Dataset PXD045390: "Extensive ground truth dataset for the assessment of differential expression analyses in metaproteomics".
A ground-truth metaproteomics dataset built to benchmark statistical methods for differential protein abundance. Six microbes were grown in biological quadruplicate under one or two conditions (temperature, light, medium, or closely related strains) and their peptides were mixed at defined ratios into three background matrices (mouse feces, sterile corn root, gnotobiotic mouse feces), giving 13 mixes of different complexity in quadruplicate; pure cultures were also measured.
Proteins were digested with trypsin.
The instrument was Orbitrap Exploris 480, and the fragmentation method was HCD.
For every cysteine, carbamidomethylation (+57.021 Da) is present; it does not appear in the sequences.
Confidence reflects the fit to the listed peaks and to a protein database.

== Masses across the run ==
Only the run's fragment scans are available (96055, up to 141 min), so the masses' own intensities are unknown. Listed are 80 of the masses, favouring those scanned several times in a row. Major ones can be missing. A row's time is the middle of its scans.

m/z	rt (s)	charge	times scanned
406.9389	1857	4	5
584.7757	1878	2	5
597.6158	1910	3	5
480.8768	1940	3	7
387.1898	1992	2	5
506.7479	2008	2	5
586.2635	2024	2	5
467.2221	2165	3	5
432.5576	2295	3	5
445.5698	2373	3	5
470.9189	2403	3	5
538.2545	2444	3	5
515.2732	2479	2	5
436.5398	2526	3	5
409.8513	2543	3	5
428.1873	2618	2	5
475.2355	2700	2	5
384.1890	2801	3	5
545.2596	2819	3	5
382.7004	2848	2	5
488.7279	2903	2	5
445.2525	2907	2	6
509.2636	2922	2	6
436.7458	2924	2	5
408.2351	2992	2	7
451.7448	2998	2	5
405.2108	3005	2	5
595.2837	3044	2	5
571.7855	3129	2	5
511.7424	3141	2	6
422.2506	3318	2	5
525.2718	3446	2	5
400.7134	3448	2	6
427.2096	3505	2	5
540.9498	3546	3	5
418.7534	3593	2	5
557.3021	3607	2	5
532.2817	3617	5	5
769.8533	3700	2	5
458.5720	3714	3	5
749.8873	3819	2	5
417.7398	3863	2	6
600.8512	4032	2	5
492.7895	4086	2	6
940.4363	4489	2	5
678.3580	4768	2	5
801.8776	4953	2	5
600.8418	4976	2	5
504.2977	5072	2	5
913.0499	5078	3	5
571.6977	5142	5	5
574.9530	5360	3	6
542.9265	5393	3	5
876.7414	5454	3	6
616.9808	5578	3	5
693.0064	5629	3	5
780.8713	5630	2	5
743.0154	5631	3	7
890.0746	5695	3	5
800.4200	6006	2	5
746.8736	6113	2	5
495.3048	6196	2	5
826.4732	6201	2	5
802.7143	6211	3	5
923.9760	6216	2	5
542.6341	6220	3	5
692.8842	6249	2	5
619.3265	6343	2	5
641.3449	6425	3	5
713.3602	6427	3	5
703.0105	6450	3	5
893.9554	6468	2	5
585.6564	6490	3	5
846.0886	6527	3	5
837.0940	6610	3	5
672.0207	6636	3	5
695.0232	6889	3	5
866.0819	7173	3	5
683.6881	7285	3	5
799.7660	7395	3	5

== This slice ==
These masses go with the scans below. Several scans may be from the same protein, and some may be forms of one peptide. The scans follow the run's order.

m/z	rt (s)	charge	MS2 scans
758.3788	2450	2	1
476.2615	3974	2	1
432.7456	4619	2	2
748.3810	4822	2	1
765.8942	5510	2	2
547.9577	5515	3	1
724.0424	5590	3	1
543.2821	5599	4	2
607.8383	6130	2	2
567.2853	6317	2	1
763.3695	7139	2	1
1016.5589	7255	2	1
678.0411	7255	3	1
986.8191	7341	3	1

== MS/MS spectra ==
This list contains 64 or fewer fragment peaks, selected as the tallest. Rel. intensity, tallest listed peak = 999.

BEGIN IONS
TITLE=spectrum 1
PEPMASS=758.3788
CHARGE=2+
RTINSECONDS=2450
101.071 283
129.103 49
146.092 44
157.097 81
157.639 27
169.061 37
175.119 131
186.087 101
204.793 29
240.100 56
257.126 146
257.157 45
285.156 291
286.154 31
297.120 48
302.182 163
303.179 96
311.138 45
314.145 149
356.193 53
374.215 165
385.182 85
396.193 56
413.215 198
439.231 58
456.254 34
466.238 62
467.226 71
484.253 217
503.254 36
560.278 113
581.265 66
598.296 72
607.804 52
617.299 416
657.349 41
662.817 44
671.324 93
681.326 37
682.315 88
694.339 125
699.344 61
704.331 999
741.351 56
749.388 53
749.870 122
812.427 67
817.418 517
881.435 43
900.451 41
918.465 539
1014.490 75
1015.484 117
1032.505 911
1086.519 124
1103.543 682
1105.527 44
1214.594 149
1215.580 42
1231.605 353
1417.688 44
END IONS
Call: VGQQANTLSGGEAQR (very high, 99%)
From: UvrABC system protein A (uvrA, Q1MGN1, Rhizobium johnstonii)
Annotation: 704.331 = y7; 1032.505 = y10; 1103.543 = y11; 918.465 = y9; 817.418 = y8; 617.299 = y6; 1231.605 = y12; 285.156 = b3; 101.071 = immonium Q; 484.253 = b5; 413.215 = b4; 374.215 = y3; 314.145 = int GQQ; 257.126 = int QQ; 175.119 = y1; 1086.519 = y11-NH3; 749.870 = precursor-NH3²⁺; 1015.484 = y10-NH3; 560.278 = y5; 186.087 = int GQ; 303.179 = y2; 671.324 = y13-H2O²⁺; 682.315 = b7-NH3; 385.182 = int GQQA; 157.097 = b2; 1014.490 = y10-H2O; 598.296 = b6; 467.226 = b5-NH3; 812.427 = b8; 581.265 = b6-NH3; 466.238 = b5-H2O; 699.344 = b7; 396.193 = b4-NH3; 129.103 = a2; 257.157 = a3; 900.451 = y9-H2O; 681.326 = b7-H2O; 503.254 = y4; 456.254 = a5; 286.154 = y2-NH3

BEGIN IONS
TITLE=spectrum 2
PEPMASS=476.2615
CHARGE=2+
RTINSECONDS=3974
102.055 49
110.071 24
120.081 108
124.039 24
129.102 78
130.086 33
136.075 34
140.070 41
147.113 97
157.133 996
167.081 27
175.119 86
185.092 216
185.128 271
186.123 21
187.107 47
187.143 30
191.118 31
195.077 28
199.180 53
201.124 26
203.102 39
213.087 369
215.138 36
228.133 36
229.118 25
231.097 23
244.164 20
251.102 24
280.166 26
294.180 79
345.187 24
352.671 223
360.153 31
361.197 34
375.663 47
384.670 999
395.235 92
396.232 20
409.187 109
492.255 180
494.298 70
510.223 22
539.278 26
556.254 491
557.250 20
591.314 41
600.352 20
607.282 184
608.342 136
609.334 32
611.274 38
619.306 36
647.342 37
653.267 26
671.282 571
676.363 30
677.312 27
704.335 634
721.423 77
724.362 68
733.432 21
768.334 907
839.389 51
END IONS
Call: ETLNVTFK (high, 90%)
From: UvrABC system protein A (uvrA, Q1MGN1, Rhizobium johnstonii)
Annotation: 213.087 = b2-H2O; 608.342 = y5; 120.081 = immonium F; 147.113 = y1; 395.235 = y3; 294.180 = y2; 129.102 = y1-H2O; 721.423 = y6; 494.298 = y4; 102.055 = a1; 591.314 = y5-NH3; 203.102 = a2; 130.086 = y1-NH3; 539.278 = b5-H2O; 231.097 = b2
Probably co-isolated: ALPDFSM[Oxidation]R (2+), giving 175.119 = y1; 185.128 = b2; 409.187 = y3; 556.254 = y4; 671.282 = y5; 768.334 = y6

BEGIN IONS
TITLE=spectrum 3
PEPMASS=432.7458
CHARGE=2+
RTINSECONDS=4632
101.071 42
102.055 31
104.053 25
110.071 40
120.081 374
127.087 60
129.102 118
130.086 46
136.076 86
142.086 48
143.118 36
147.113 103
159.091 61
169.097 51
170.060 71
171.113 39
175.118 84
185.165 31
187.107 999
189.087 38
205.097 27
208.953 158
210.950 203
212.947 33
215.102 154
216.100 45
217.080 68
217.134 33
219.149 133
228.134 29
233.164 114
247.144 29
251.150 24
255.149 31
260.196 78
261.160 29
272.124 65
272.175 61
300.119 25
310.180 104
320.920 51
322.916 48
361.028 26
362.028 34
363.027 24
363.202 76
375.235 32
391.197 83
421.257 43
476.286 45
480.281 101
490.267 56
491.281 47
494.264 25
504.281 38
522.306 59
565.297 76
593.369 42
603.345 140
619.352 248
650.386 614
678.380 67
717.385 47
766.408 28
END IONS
Call: DVGLGYIK (very high, 99%)
From: UvrABC system protein A (uvrA, Q1MGN1, Rhizobium johnstonii)
Annotation: 187.107 = a2; 650.386 = y6; 215.102 = b2; 129.102 = y1-H2O; 147.113 = y1; 480.281 = y4; 136.076 = immonium Y; 391.197 = int GLGY; 260.196 = y2; 272.124 = b3; 130.086 = y1-NH3; 593.369 = y5; 375.235 = y7²⁺; 228.134 = int GLG

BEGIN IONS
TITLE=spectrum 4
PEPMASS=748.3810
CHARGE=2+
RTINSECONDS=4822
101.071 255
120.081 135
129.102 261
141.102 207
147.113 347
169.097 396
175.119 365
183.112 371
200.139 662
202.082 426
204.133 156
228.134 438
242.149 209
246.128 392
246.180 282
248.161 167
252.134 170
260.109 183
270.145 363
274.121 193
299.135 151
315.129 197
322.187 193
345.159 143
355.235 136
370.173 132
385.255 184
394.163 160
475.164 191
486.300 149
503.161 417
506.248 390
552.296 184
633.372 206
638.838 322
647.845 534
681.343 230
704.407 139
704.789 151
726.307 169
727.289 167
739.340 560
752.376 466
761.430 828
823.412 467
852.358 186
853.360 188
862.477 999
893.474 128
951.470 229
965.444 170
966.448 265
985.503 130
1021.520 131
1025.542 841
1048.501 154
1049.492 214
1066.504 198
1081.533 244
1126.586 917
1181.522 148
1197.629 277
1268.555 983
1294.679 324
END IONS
Call: SNPATYTGAFTPIR (very high, 99%)
From: UvrABC system protein A (uvrA, Q1MGN1, Rhizobium johnstonii)
Annotation: 862.477 = y8; 1126.586 = y10; 1025.542 = y9; 761.430 = y7; 647.845 = y12²⁺; 202.082 = b2; 175.119 = y1; 270.145 = int PAT; 1294.679 = y12; 638.838 = y12-H2O²⁺; 1197.629 = y11; 633.372 = y5; 385.255 = y3; 252.134 = int PAT-H2O; 299.135 = b3; 486.300 = y4; 704.407 = y6; 120.081 = immonium F; 370.173 = b4
Probably co-isolated: QVSDDQAAEMVFR (2+), giving 228.134 = b2; 322.187 = y2; 552.296 = y4; 681.343 = y5; 752.376 = y6; 823.412 = y7; 951.470 = y8; 1066.504 = y9; 1181.522 = y10; 1268.555 = y11

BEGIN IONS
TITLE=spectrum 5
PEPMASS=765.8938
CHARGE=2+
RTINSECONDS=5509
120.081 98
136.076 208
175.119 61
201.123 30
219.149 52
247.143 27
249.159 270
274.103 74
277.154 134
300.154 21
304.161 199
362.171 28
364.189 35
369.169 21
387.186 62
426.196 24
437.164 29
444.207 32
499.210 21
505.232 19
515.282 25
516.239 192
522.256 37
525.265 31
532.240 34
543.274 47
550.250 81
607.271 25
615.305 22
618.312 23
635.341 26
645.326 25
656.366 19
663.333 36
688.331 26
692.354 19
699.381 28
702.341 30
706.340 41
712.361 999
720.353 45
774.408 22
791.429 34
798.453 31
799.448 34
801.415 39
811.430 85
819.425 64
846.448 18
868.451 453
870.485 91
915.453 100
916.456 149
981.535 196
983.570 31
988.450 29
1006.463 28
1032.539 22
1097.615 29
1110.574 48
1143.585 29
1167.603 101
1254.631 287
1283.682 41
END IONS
Call: YLSGELGVPVPDER (very high, 99%)
From: UvrABC system protein A (uvrA, Q1MGN1, Rhizobium johnstonii)
Annotation: 712.361 = y6; 868.451 = y8; 1254.631 = y12; 249.159 = a2; 136.076 = immonium Y; 304.161 = y2; 981.535 = y9; 516.239 = y4; 277.154 = b2; 1167.603 = y11; 811.430 = y7; 550.250 = b5; 274.103 = int SGE; 819.425 = b8; 387.186 = int LSGE; 175.119 = y1; 1110.574 = y10; 720.353 = b7; 801.415 = b8-H2O; 522.256 = a5; 663.333 = b6; 364.189 = b3; 532.240 = b5-H2O; 791.429 = a8; 702.341 = b7-H2O; 201.123 = int LS; 635.341 = a6; 645.326 = b6-H2O; 615.305 = y5; 499.210 = y4-NH3; 300.154 = int GEL

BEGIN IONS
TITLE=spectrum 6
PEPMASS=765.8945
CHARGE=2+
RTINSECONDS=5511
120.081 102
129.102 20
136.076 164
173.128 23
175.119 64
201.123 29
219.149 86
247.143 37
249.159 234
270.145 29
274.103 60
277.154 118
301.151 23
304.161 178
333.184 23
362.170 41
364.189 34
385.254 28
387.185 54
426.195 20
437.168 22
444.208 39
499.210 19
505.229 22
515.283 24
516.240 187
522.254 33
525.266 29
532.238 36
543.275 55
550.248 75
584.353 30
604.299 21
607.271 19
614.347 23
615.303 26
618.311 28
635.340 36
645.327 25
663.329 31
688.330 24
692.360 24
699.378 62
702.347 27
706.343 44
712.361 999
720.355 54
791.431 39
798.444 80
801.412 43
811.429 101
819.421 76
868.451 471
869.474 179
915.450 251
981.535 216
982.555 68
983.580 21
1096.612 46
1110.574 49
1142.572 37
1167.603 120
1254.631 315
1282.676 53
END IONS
Same precursor as scan 5 and at about the same time. Shared peaks include that scan's y5, y6, y7, y8, y9, y10, y11 and y12.
Call: YLSGELGVPVPDER (very high, 99%)
From: UvrABC system protein A (uvrA, Q1MGN1, Rhizobium johnstonii)
Annotation: 712.361 = y6; 868.451 = y8; 1254.631 = y12; 249.159 = a2; 981.535 = y9; 516.240 = y4; 304.161 = y2; 136.076 = immonium Y; 1167.603 = y11; 277.154 = b2; 811.429 = y7; 819.421 = b8; 550.248 = b5; 175.119 = y1; 274.103 = int SGE; 720.355 = b7; 387.185 = int LSGE; 1110.574 = y10; 801.412 = b8-H2O; 791.431 = a8; 635.340 = a6; 532.238 = b5-H2O; 364.189 = b3; 522.254 = a5; 663.329 = b6; 201.123 = int LS; 702.347 = b7-H2O; 615.303 = y5; 645.327 = b6-H2O; 692.360 = a7; 173.128 = int LS-CO; 499.210 = y4-NH3

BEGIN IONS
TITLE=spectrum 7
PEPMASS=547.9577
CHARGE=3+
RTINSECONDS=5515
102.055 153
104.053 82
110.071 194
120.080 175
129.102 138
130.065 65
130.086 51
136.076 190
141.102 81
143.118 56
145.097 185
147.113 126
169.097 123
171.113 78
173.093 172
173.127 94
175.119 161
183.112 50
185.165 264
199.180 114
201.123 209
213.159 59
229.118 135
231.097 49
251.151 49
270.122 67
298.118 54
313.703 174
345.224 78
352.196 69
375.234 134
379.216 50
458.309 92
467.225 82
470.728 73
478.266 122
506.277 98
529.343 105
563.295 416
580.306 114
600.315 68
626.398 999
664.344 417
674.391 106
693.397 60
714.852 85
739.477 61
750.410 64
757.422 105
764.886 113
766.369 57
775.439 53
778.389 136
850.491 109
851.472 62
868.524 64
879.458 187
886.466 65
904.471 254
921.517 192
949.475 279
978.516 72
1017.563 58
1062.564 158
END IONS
Call: IDTLHIGEVTGMSIR (very high, 99%)
From: UvrABC system protein A (uvrA, Q1MGN1, Rhizobium johnstonii)
Annotation: 664.344 = y6; 563.295 = y5; 949.475 = y9; 201.123 = a2; 110.071 = immonium H; 879.458 = b8; 175.119 = y1; 1062.564 = y10; 102.055 = immonium E; 229.118 = b2; 375.234 = y3; 580.306 = b5; 764.886 = y14²⁺; 506.277 = y4; 104.053 = immonium M; 467.225 = int DTLH; 978.516 = b9; 352.196 = int TLH; 600.315 = y11²⁺; 750.410 = b7; 693.397 = b6
Probably co-isolated: KYSVPVTELPALAVR (3+), giving 345.224 = y3; 458.309 = y4; 478.266 = b4; 529.343 = y5; 626.398 = y6; 739.477 = y7; 775.439 = b7; 868.524 = y8; 904.471 = b8; 1017.563 = b9

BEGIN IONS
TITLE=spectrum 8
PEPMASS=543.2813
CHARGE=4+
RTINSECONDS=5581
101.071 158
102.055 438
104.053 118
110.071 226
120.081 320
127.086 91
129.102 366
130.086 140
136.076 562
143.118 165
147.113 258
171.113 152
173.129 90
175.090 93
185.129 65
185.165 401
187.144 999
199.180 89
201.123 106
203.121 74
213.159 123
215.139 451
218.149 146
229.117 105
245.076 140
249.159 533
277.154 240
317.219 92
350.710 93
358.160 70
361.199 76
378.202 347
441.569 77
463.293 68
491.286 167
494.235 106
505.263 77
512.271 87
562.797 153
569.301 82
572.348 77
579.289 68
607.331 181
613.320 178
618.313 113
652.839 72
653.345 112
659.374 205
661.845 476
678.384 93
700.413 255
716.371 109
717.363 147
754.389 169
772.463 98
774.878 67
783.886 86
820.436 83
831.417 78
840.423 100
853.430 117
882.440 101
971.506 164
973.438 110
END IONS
Call: TLYILDEPTTGLHFHDVAK (high, 90%)
From: UvrABC system protein A (uvrA, Q1MGN1, Rhizobium johnstonii)
Annotation: 187.144 = a2; 136.076 = immonium Y; 249.159 = int LY-CO; 661.845 = y12²⁺; 215.139 = b2; 102.055 = immonium E; 129.102 = y1-H2O; 378.202 = b3; 120.081 = immonium F; 147.113 = y1; 277.154 = int LY; 110.071 = immonium H; 613.320 = y11²⁺; 491.286 = b4; 143.118 = int GL-CO; 562.797 = y10²⁺; 171.113 = int GL; 717.363 = y13-H2O²⁺; 218.149 = y2; 130.086 = y1-NH3; 245.076 = int DE; 853.430 = y7; 653.345 = y12-H2O²⁺ M+1; 716.371 = y6; 201.123 = y2-NH3; 229.117 = int LD; 840.423 = y15²⁺; 317.219 = y3; 512.271 = y9²⁺; 783.886 = y14²⁺; 569.301 = y5; 831.417 = y15-H2O²⁺; 441.569 = y12³⁺; 505.263 = int YILD; 652.839 = y12-H2O²⁺; 358.160 = int LDE; 463.293 = a4; 774.878 = y14-H2O²⁺

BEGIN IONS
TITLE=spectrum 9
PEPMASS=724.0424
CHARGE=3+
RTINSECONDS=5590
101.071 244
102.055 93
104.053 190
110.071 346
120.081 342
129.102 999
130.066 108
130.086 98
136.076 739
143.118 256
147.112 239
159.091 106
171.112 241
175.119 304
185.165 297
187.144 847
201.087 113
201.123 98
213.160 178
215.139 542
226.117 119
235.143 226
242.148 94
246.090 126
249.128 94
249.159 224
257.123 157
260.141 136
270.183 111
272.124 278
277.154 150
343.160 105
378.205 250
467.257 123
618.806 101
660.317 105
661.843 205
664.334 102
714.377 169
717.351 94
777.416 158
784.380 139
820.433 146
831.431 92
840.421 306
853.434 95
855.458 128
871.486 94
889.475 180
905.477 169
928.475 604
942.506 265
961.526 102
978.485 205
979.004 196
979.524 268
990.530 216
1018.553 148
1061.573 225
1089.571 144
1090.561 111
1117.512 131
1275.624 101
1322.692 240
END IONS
Same neutral mass as scan 8, at another charge and at about the same time. Recurring here: scan 8's b2, b3, y1, y7, y12²⁺ and y15²⁺.
Call: TLYILDEPTTGLHFHDVAK (high, 90%)
From: UvrABC system protein A (uvrA, Q1MGN1, Rhizobium johnstonii)
Annotation: 129.102 = y1-H2O; 187.144 = a2; 136.076 = immonium Y; 215.139 = b2; 110.071 = immonium H; 120.081 = immonium F; 840.421 = y15²⁺; 378.205 = b3; 1322.692 = y12; 147.112 = y1; 661.843 = y12²⁺; 978.485 = y17²⁺; 201.123 = y2-NH3; 130.086 = y1-NH3; 853.434 = y7; 717.351 = y13-H2O²⁺; 102.055 = immonium E; 831.431 = y15-H2O²⁺

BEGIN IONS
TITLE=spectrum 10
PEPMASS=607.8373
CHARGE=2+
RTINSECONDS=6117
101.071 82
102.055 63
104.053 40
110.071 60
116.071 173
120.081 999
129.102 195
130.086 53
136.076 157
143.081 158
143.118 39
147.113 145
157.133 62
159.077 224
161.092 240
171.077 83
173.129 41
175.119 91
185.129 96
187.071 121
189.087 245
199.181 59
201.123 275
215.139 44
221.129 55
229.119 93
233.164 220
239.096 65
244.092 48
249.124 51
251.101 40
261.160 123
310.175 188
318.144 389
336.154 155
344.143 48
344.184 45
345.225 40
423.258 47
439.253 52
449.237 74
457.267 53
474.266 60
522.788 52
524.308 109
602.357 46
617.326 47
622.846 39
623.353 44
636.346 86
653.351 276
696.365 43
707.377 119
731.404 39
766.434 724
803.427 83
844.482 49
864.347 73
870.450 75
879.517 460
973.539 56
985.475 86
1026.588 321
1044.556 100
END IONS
Call: STFLIETLYK (very high, 99%)
From: UvrABC system protein A (uvrA, Q1MGN1, Rhizobium johnstonii)
Annotation: 120.081 = immonium F; 766.434 = y6; 879.517 = y7; 318.144 = b3-H2O; 1026.588 = y8; 653.351 = y5; 189.087 = b2; 161.092 = a2; 233.164 = int FL-CO; 129.102 = y1-H2O; 310.175 = y2; 136.076 = immonium Y; 336.154 = b3; 147.113 = y1; 261.160 = int FL; 524.308 = y4; 171.077 = b2-H2O; 449.237 = b4; 102.055 = immonium E; 221.129 = int TF-CO; 457.267 = int LIET; 130.086 = y1-NH3; 249.124 = int TF; 423.258 = y3; 344.184 = int IET; 215.139 = int TL

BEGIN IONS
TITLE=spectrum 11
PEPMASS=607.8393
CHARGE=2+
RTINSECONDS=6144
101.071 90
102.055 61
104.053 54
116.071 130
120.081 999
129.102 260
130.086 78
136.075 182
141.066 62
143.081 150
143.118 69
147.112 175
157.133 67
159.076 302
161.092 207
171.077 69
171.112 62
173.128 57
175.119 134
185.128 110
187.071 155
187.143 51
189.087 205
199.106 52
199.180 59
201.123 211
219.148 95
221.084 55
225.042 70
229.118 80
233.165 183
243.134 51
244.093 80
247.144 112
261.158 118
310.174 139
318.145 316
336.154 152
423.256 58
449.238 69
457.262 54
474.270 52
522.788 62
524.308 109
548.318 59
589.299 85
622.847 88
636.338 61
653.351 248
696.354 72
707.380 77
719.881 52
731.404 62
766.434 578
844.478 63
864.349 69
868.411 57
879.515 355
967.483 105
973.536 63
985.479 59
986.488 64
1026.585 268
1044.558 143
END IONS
The same precursor as scan 10 and at about the same time. Shared peaks include scan 10's y1, y2, y3, y4, y5, y6, y7 and y8.
Call: STFLIETLYK (very high, 99%)
From: UvrABC system protein A (uvrA, Q1MGN1, Rhizobium johnstonii)
Annotation: 120.081 = immonium F; 766.434 = y6; 879.515 = y7; 318.145 = b3-H2O; 1026.585 = y8; 129.102 = y1-H2O; 653.351 = y5; 161.092 = a2; 189.087 = b2; 233.165 = int FL-CO; 136.075 = immonium Y; 147.112 = y1; 336.154 = b3; 310.174 = y2; 261.158 = int FL; 524.308 = y4; 130.086 = y1-NH3; 449.238 = b4; 171.077 = b2-H2O; 102.055 = immonium E; 423.256 = y3; 457.262 = int LIET; 243.134 = int IE

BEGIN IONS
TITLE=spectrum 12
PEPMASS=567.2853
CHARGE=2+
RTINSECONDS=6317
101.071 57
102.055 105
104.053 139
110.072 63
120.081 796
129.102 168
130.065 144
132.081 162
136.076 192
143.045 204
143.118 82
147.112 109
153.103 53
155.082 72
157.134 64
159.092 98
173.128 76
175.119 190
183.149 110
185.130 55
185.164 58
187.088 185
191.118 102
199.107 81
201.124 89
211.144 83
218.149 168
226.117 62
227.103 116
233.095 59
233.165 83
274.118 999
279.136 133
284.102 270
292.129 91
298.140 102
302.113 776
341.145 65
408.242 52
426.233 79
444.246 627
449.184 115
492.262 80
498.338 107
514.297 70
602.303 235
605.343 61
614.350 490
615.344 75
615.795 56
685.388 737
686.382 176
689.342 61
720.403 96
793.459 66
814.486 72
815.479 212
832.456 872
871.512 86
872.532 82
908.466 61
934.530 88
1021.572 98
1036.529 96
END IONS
Call: DWFAGLPEAK (very high, 99%)
From: UvrABC system protein A (uvrA, Q1MGN1, Rhizobium johnstonii)
Annotation: 274.118 = a2; 832.456 = y8; 120.081 = immonium F; 302.113 = b2; 685.388 = y7; 444.246 = y4; 614.350 = y6; 284.102 = b2-H2O; 129.102 = y1-H2O; 218.149 = y2; 227.103 = int PE; 449.184 = b3; 183.149 = int LP-CO; 147.112 = y1; 102.055 = immonium E; 298.140 = int PEA; 159.092 = immonium W; 201.124 = y2-NH3; 211.144 = int LP; 199.107 = int PE-CO; 426.233 = y4-H2O

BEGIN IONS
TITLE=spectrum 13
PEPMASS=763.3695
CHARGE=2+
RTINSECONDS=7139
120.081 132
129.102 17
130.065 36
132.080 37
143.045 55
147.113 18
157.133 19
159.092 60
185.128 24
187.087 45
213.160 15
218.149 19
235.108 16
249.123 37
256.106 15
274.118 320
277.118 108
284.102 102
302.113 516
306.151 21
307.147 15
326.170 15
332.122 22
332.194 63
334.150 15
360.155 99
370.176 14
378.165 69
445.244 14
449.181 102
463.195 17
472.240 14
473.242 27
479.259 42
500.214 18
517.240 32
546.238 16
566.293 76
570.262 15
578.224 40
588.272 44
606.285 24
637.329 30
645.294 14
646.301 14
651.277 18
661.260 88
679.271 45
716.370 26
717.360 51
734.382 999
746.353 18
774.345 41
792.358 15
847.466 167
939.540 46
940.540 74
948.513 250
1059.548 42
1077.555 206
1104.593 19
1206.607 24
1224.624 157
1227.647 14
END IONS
Call: DWFETLPASFNAK (very high, 99%)
From: UvrABC system protein A (uvrA, Q1MGN1, Rhizobium johnstonii)
Annotation: 734.382 = y7; 302.113 = b2; 274.118 = a2; 948.513 = y9; 1077.555 = y10; 847.466 = y8; 1224.624 = y11; 120.081 = immonium F; 277.118 = int FE; 449.181 = b3; 284.102 = b2-H2O; 360.155 = int FET-H2O; 661.260 = b5-H2O; 566.293 = y5; 378.165 = int FET; 332.194 = y3; 159.092 = immonium W; 717.360 = y7-NH3; 679.271 = b5; 588.272 = int PASFNA; 479.259 = y4; 1059.548 = y10-H2O; 774.345 = b6-H2O; 578.224 = b4; 249.123 = int FE-CO; 517.240 = int PASFN; 637.329 = y6; 716.370 = y7-H2O; 1206.607 = y11-H2O; 218.149 = y2; 147.113 = y1; 651.277 = a5; 463.195 = int WFE; 129.102 = y1-H2O; 235.108 = int SF; 792.358 = b6

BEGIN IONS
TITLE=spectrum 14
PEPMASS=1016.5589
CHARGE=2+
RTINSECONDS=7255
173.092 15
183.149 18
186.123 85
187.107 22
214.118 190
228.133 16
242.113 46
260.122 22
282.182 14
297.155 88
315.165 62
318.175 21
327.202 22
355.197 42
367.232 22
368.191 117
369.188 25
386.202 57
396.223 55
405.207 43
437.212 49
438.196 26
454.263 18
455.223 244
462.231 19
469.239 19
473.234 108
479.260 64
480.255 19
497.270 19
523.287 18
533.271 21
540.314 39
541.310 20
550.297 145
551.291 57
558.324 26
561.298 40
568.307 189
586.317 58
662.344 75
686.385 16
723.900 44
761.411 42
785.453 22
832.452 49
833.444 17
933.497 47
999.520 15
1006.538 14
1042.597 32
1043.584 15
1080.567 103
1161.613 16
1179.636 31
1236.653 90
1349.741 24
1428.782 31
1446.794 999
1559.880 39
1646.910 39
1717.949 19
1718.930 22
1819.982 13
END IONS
Call: NVTASIPLGVFTAVTGVSGGGK (very high, 99%)
From: UvrABC system protein A (uvrA, Q1MGN1, Rhizobium johnstonii)
Annotation: 1446.794 = y16; 455.223 = b5-H2O; 214.118 = b2; 568.307 = b6-H2O; 368.191 = b4-H2O; 473.234 = b5; 1080.567 = y12; 1236.653 = y14; 297.155 = b3-H2O; 186.123 = a2; 662.344 = y8; 315.165 = b3; 586.317 = b6; 386.202 = b4; 832.452 = y10; 933.497 = y11; 242.113 = int TAS-H2O; 723.900 = y16²⁺; 405.207 = y5; 761.411 = y9; 561.298 = y7; 1559.880 = y17; 1646.910 = y18; 1428.782 = y16-H2O; 1179.636 = y13; 558.324 = a6; 1349.741 = y15; 187.107 = y2-NH3; 260.122 = int TAS; 367.232 = int PLGV; 318.175 = y4; 1717.949 = y19; 1161.613 = y13-H2O; 173.092 = int TA

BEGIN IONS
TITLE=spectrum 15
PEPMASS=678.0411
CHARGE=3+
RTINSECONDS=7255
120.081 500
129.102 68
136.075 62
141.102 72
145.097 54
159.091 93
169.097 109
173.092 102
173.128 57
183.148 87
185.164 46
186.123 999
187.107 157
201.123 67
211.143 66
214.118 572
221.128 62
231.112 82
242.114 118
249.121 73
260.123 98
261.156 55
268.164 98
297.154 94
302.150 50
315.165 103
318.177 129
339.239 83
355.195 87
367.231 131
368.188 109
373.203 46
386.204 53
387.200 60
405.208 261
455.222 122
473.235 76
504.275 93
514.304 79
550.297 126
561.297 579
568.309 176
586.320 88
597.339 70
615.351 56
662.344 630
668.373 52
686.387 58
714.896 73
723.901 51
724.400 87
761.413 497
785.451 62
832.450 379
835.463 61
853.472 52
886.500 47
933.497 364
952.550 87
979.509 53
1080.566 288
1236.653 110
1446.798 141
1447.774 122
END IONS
Same neutral mass as scan 14, at another charge and at about the same time. Shared peaks include scan 14's y8, y9, y10, y11, y12, y14, y16 and y16²⁺.
Call: NVTASIPLGVFTAVTGVSGGGK (very high, 99%)
From: UvrABC system protein A (uvrA, Q1MGN1, Rhizobium johnstonii)
Annotation: 186.123 = a2; 662.344 = y8; 561.297 = y7; 214.118 = b2; 120.081 = immonium F; 761.413 = y9; 832.450 = y10; 933.497 = y11; 1080.566 = y12; 405.208 = y5; 568.309 = b6-H2O; 187.107 = y2-NH3; 1446.798 = y16; 367.231 = int PLGV; 318.177 = y4; 455.222 = b5-H2O; 242.114 = int TAS-H2O; 1236.653 = y14; 368.188 = b4-H2O; 315.165 = b3; 173.092 = int TA; 268.164 = int PLG; 260.123 = int TAS; 297.154 = b3-H2O; 504.275 = y6; 586.320 = b6; 183.148 = int IP-CO; 952.550 = b10; 724.400 = y16²⁺ M+1; 231.112 = int FT-H2O; 514.304 = int PLGVF; 473.235 = b5; 249.121 = int FT; 714.896 = y16-H2O²⁺; 129.102 = y1-H2O; 201.123 = int VT; 211.143 = int IP; 221.128 = int FT-CO; 835.463 = b9-H2O; 387.200 = y5-H2O; 173.128 = int VT-CO; 615.351 = int PLGVFT; 261.156 = y3; 145.097 = int TA-CO; 386.204 = b4; 853.472 = b9; 723.901 = y16²⁺

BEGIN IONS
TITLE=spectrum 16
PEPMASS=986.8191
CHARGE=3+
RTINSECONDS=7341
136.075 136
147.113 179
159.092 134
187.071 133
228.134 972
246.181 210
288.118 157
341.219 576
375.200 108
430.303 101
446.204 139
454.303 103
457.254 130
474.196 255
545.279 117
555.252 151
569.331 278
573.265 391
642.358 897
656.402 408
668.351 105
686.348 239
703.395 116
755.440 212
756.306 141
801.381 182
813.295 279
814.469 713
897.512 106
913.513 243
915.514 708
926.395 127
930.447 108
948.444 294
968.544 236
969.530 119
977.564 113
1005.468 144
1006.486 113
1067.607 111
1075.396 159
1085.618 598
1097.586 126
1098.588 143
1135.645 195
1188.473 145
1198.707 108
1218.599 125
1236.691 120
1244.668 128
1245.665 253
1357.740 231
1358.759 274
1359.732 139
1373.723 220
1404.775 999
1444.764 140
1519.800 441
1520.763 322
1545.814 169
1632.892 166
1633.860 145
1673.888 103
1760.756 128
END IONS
Call: TADWVLDFGPEGGDGGGEIVATGTPEAIVK (very high, 99%)
From: UvrABC system protein A (uvrA, Q1MGN1, Rhizobium johnstonii)
Annotation: 814.469 = y8; 915.514 = y9; 1085.618 = y11; 656.402 = y6; 573.265 = b5; 948.444 = b8; 474.196 = b4; 686.348 = b6; 968.544 = y10-H2O; 246.181 = y2; 801.381 = b7; 147.113 = y1; 288.118 = b3; 555.252 = b5-H2O; 1005.468 = b9; 446.204 = a4; 159.092 = immonium W; 1760.756 = b18; 969.530 = y10-NH3; 1067.607 = y11-H2O; 930.447 = b8-H2O; 1198.707 = y12; 897.512 = y9-H2O; 430.303 = y4

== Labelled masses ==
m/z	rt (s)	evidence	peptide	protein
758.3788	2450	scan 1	VGQQANTLSGGEAQR	uvrA
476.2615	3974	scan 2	ETLNVTFK	uvrA
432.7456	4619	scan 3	DVGLGYIK	uvrA
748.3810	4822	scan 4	SNPATYTGAFTPIR	uvrA
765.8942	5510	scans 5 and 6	YLSGELGVPVPDER	uvrA
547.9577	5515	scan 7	IDTLHIGEVTGMSIR	uvrA
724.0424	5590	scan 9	TLYILDEPTTGLHFHDVAK	uvrA
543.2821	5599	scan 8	TLYILDEPTTGLHFHDVAK	uvrA
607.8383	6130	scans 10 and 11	STFLIETLYK	uvrA
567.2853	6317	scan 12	DWFAGLPEAK	uvrA
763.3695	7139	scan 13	DWFETLPASFNAK	uvrA
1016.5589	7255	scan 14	NVTASIPLGVFTAVTGVSGGGK	uvrA
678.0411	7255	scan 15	NVTASIPLGVFTAVTGVSGGGK	uvrA
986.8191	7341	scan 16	TADWVLDFGPEGGDGGGEIVATGTPEAIVK	uvrA

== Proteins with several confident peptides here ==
- Scans 1, 2, 3, 4, 5, 6, 7, 8, 9, 10, 11, 12, 13, 14, 15 and 16: 12 peptides of UvrABC system protein A (uvrA, Q1MGN1, Rhizobium johnstonii). These scans cover residues 443-457, 461-473, 613-626, 647-678, 720-743, 795-802, 836-858, 873-891 and 918-947 of its 973 residues.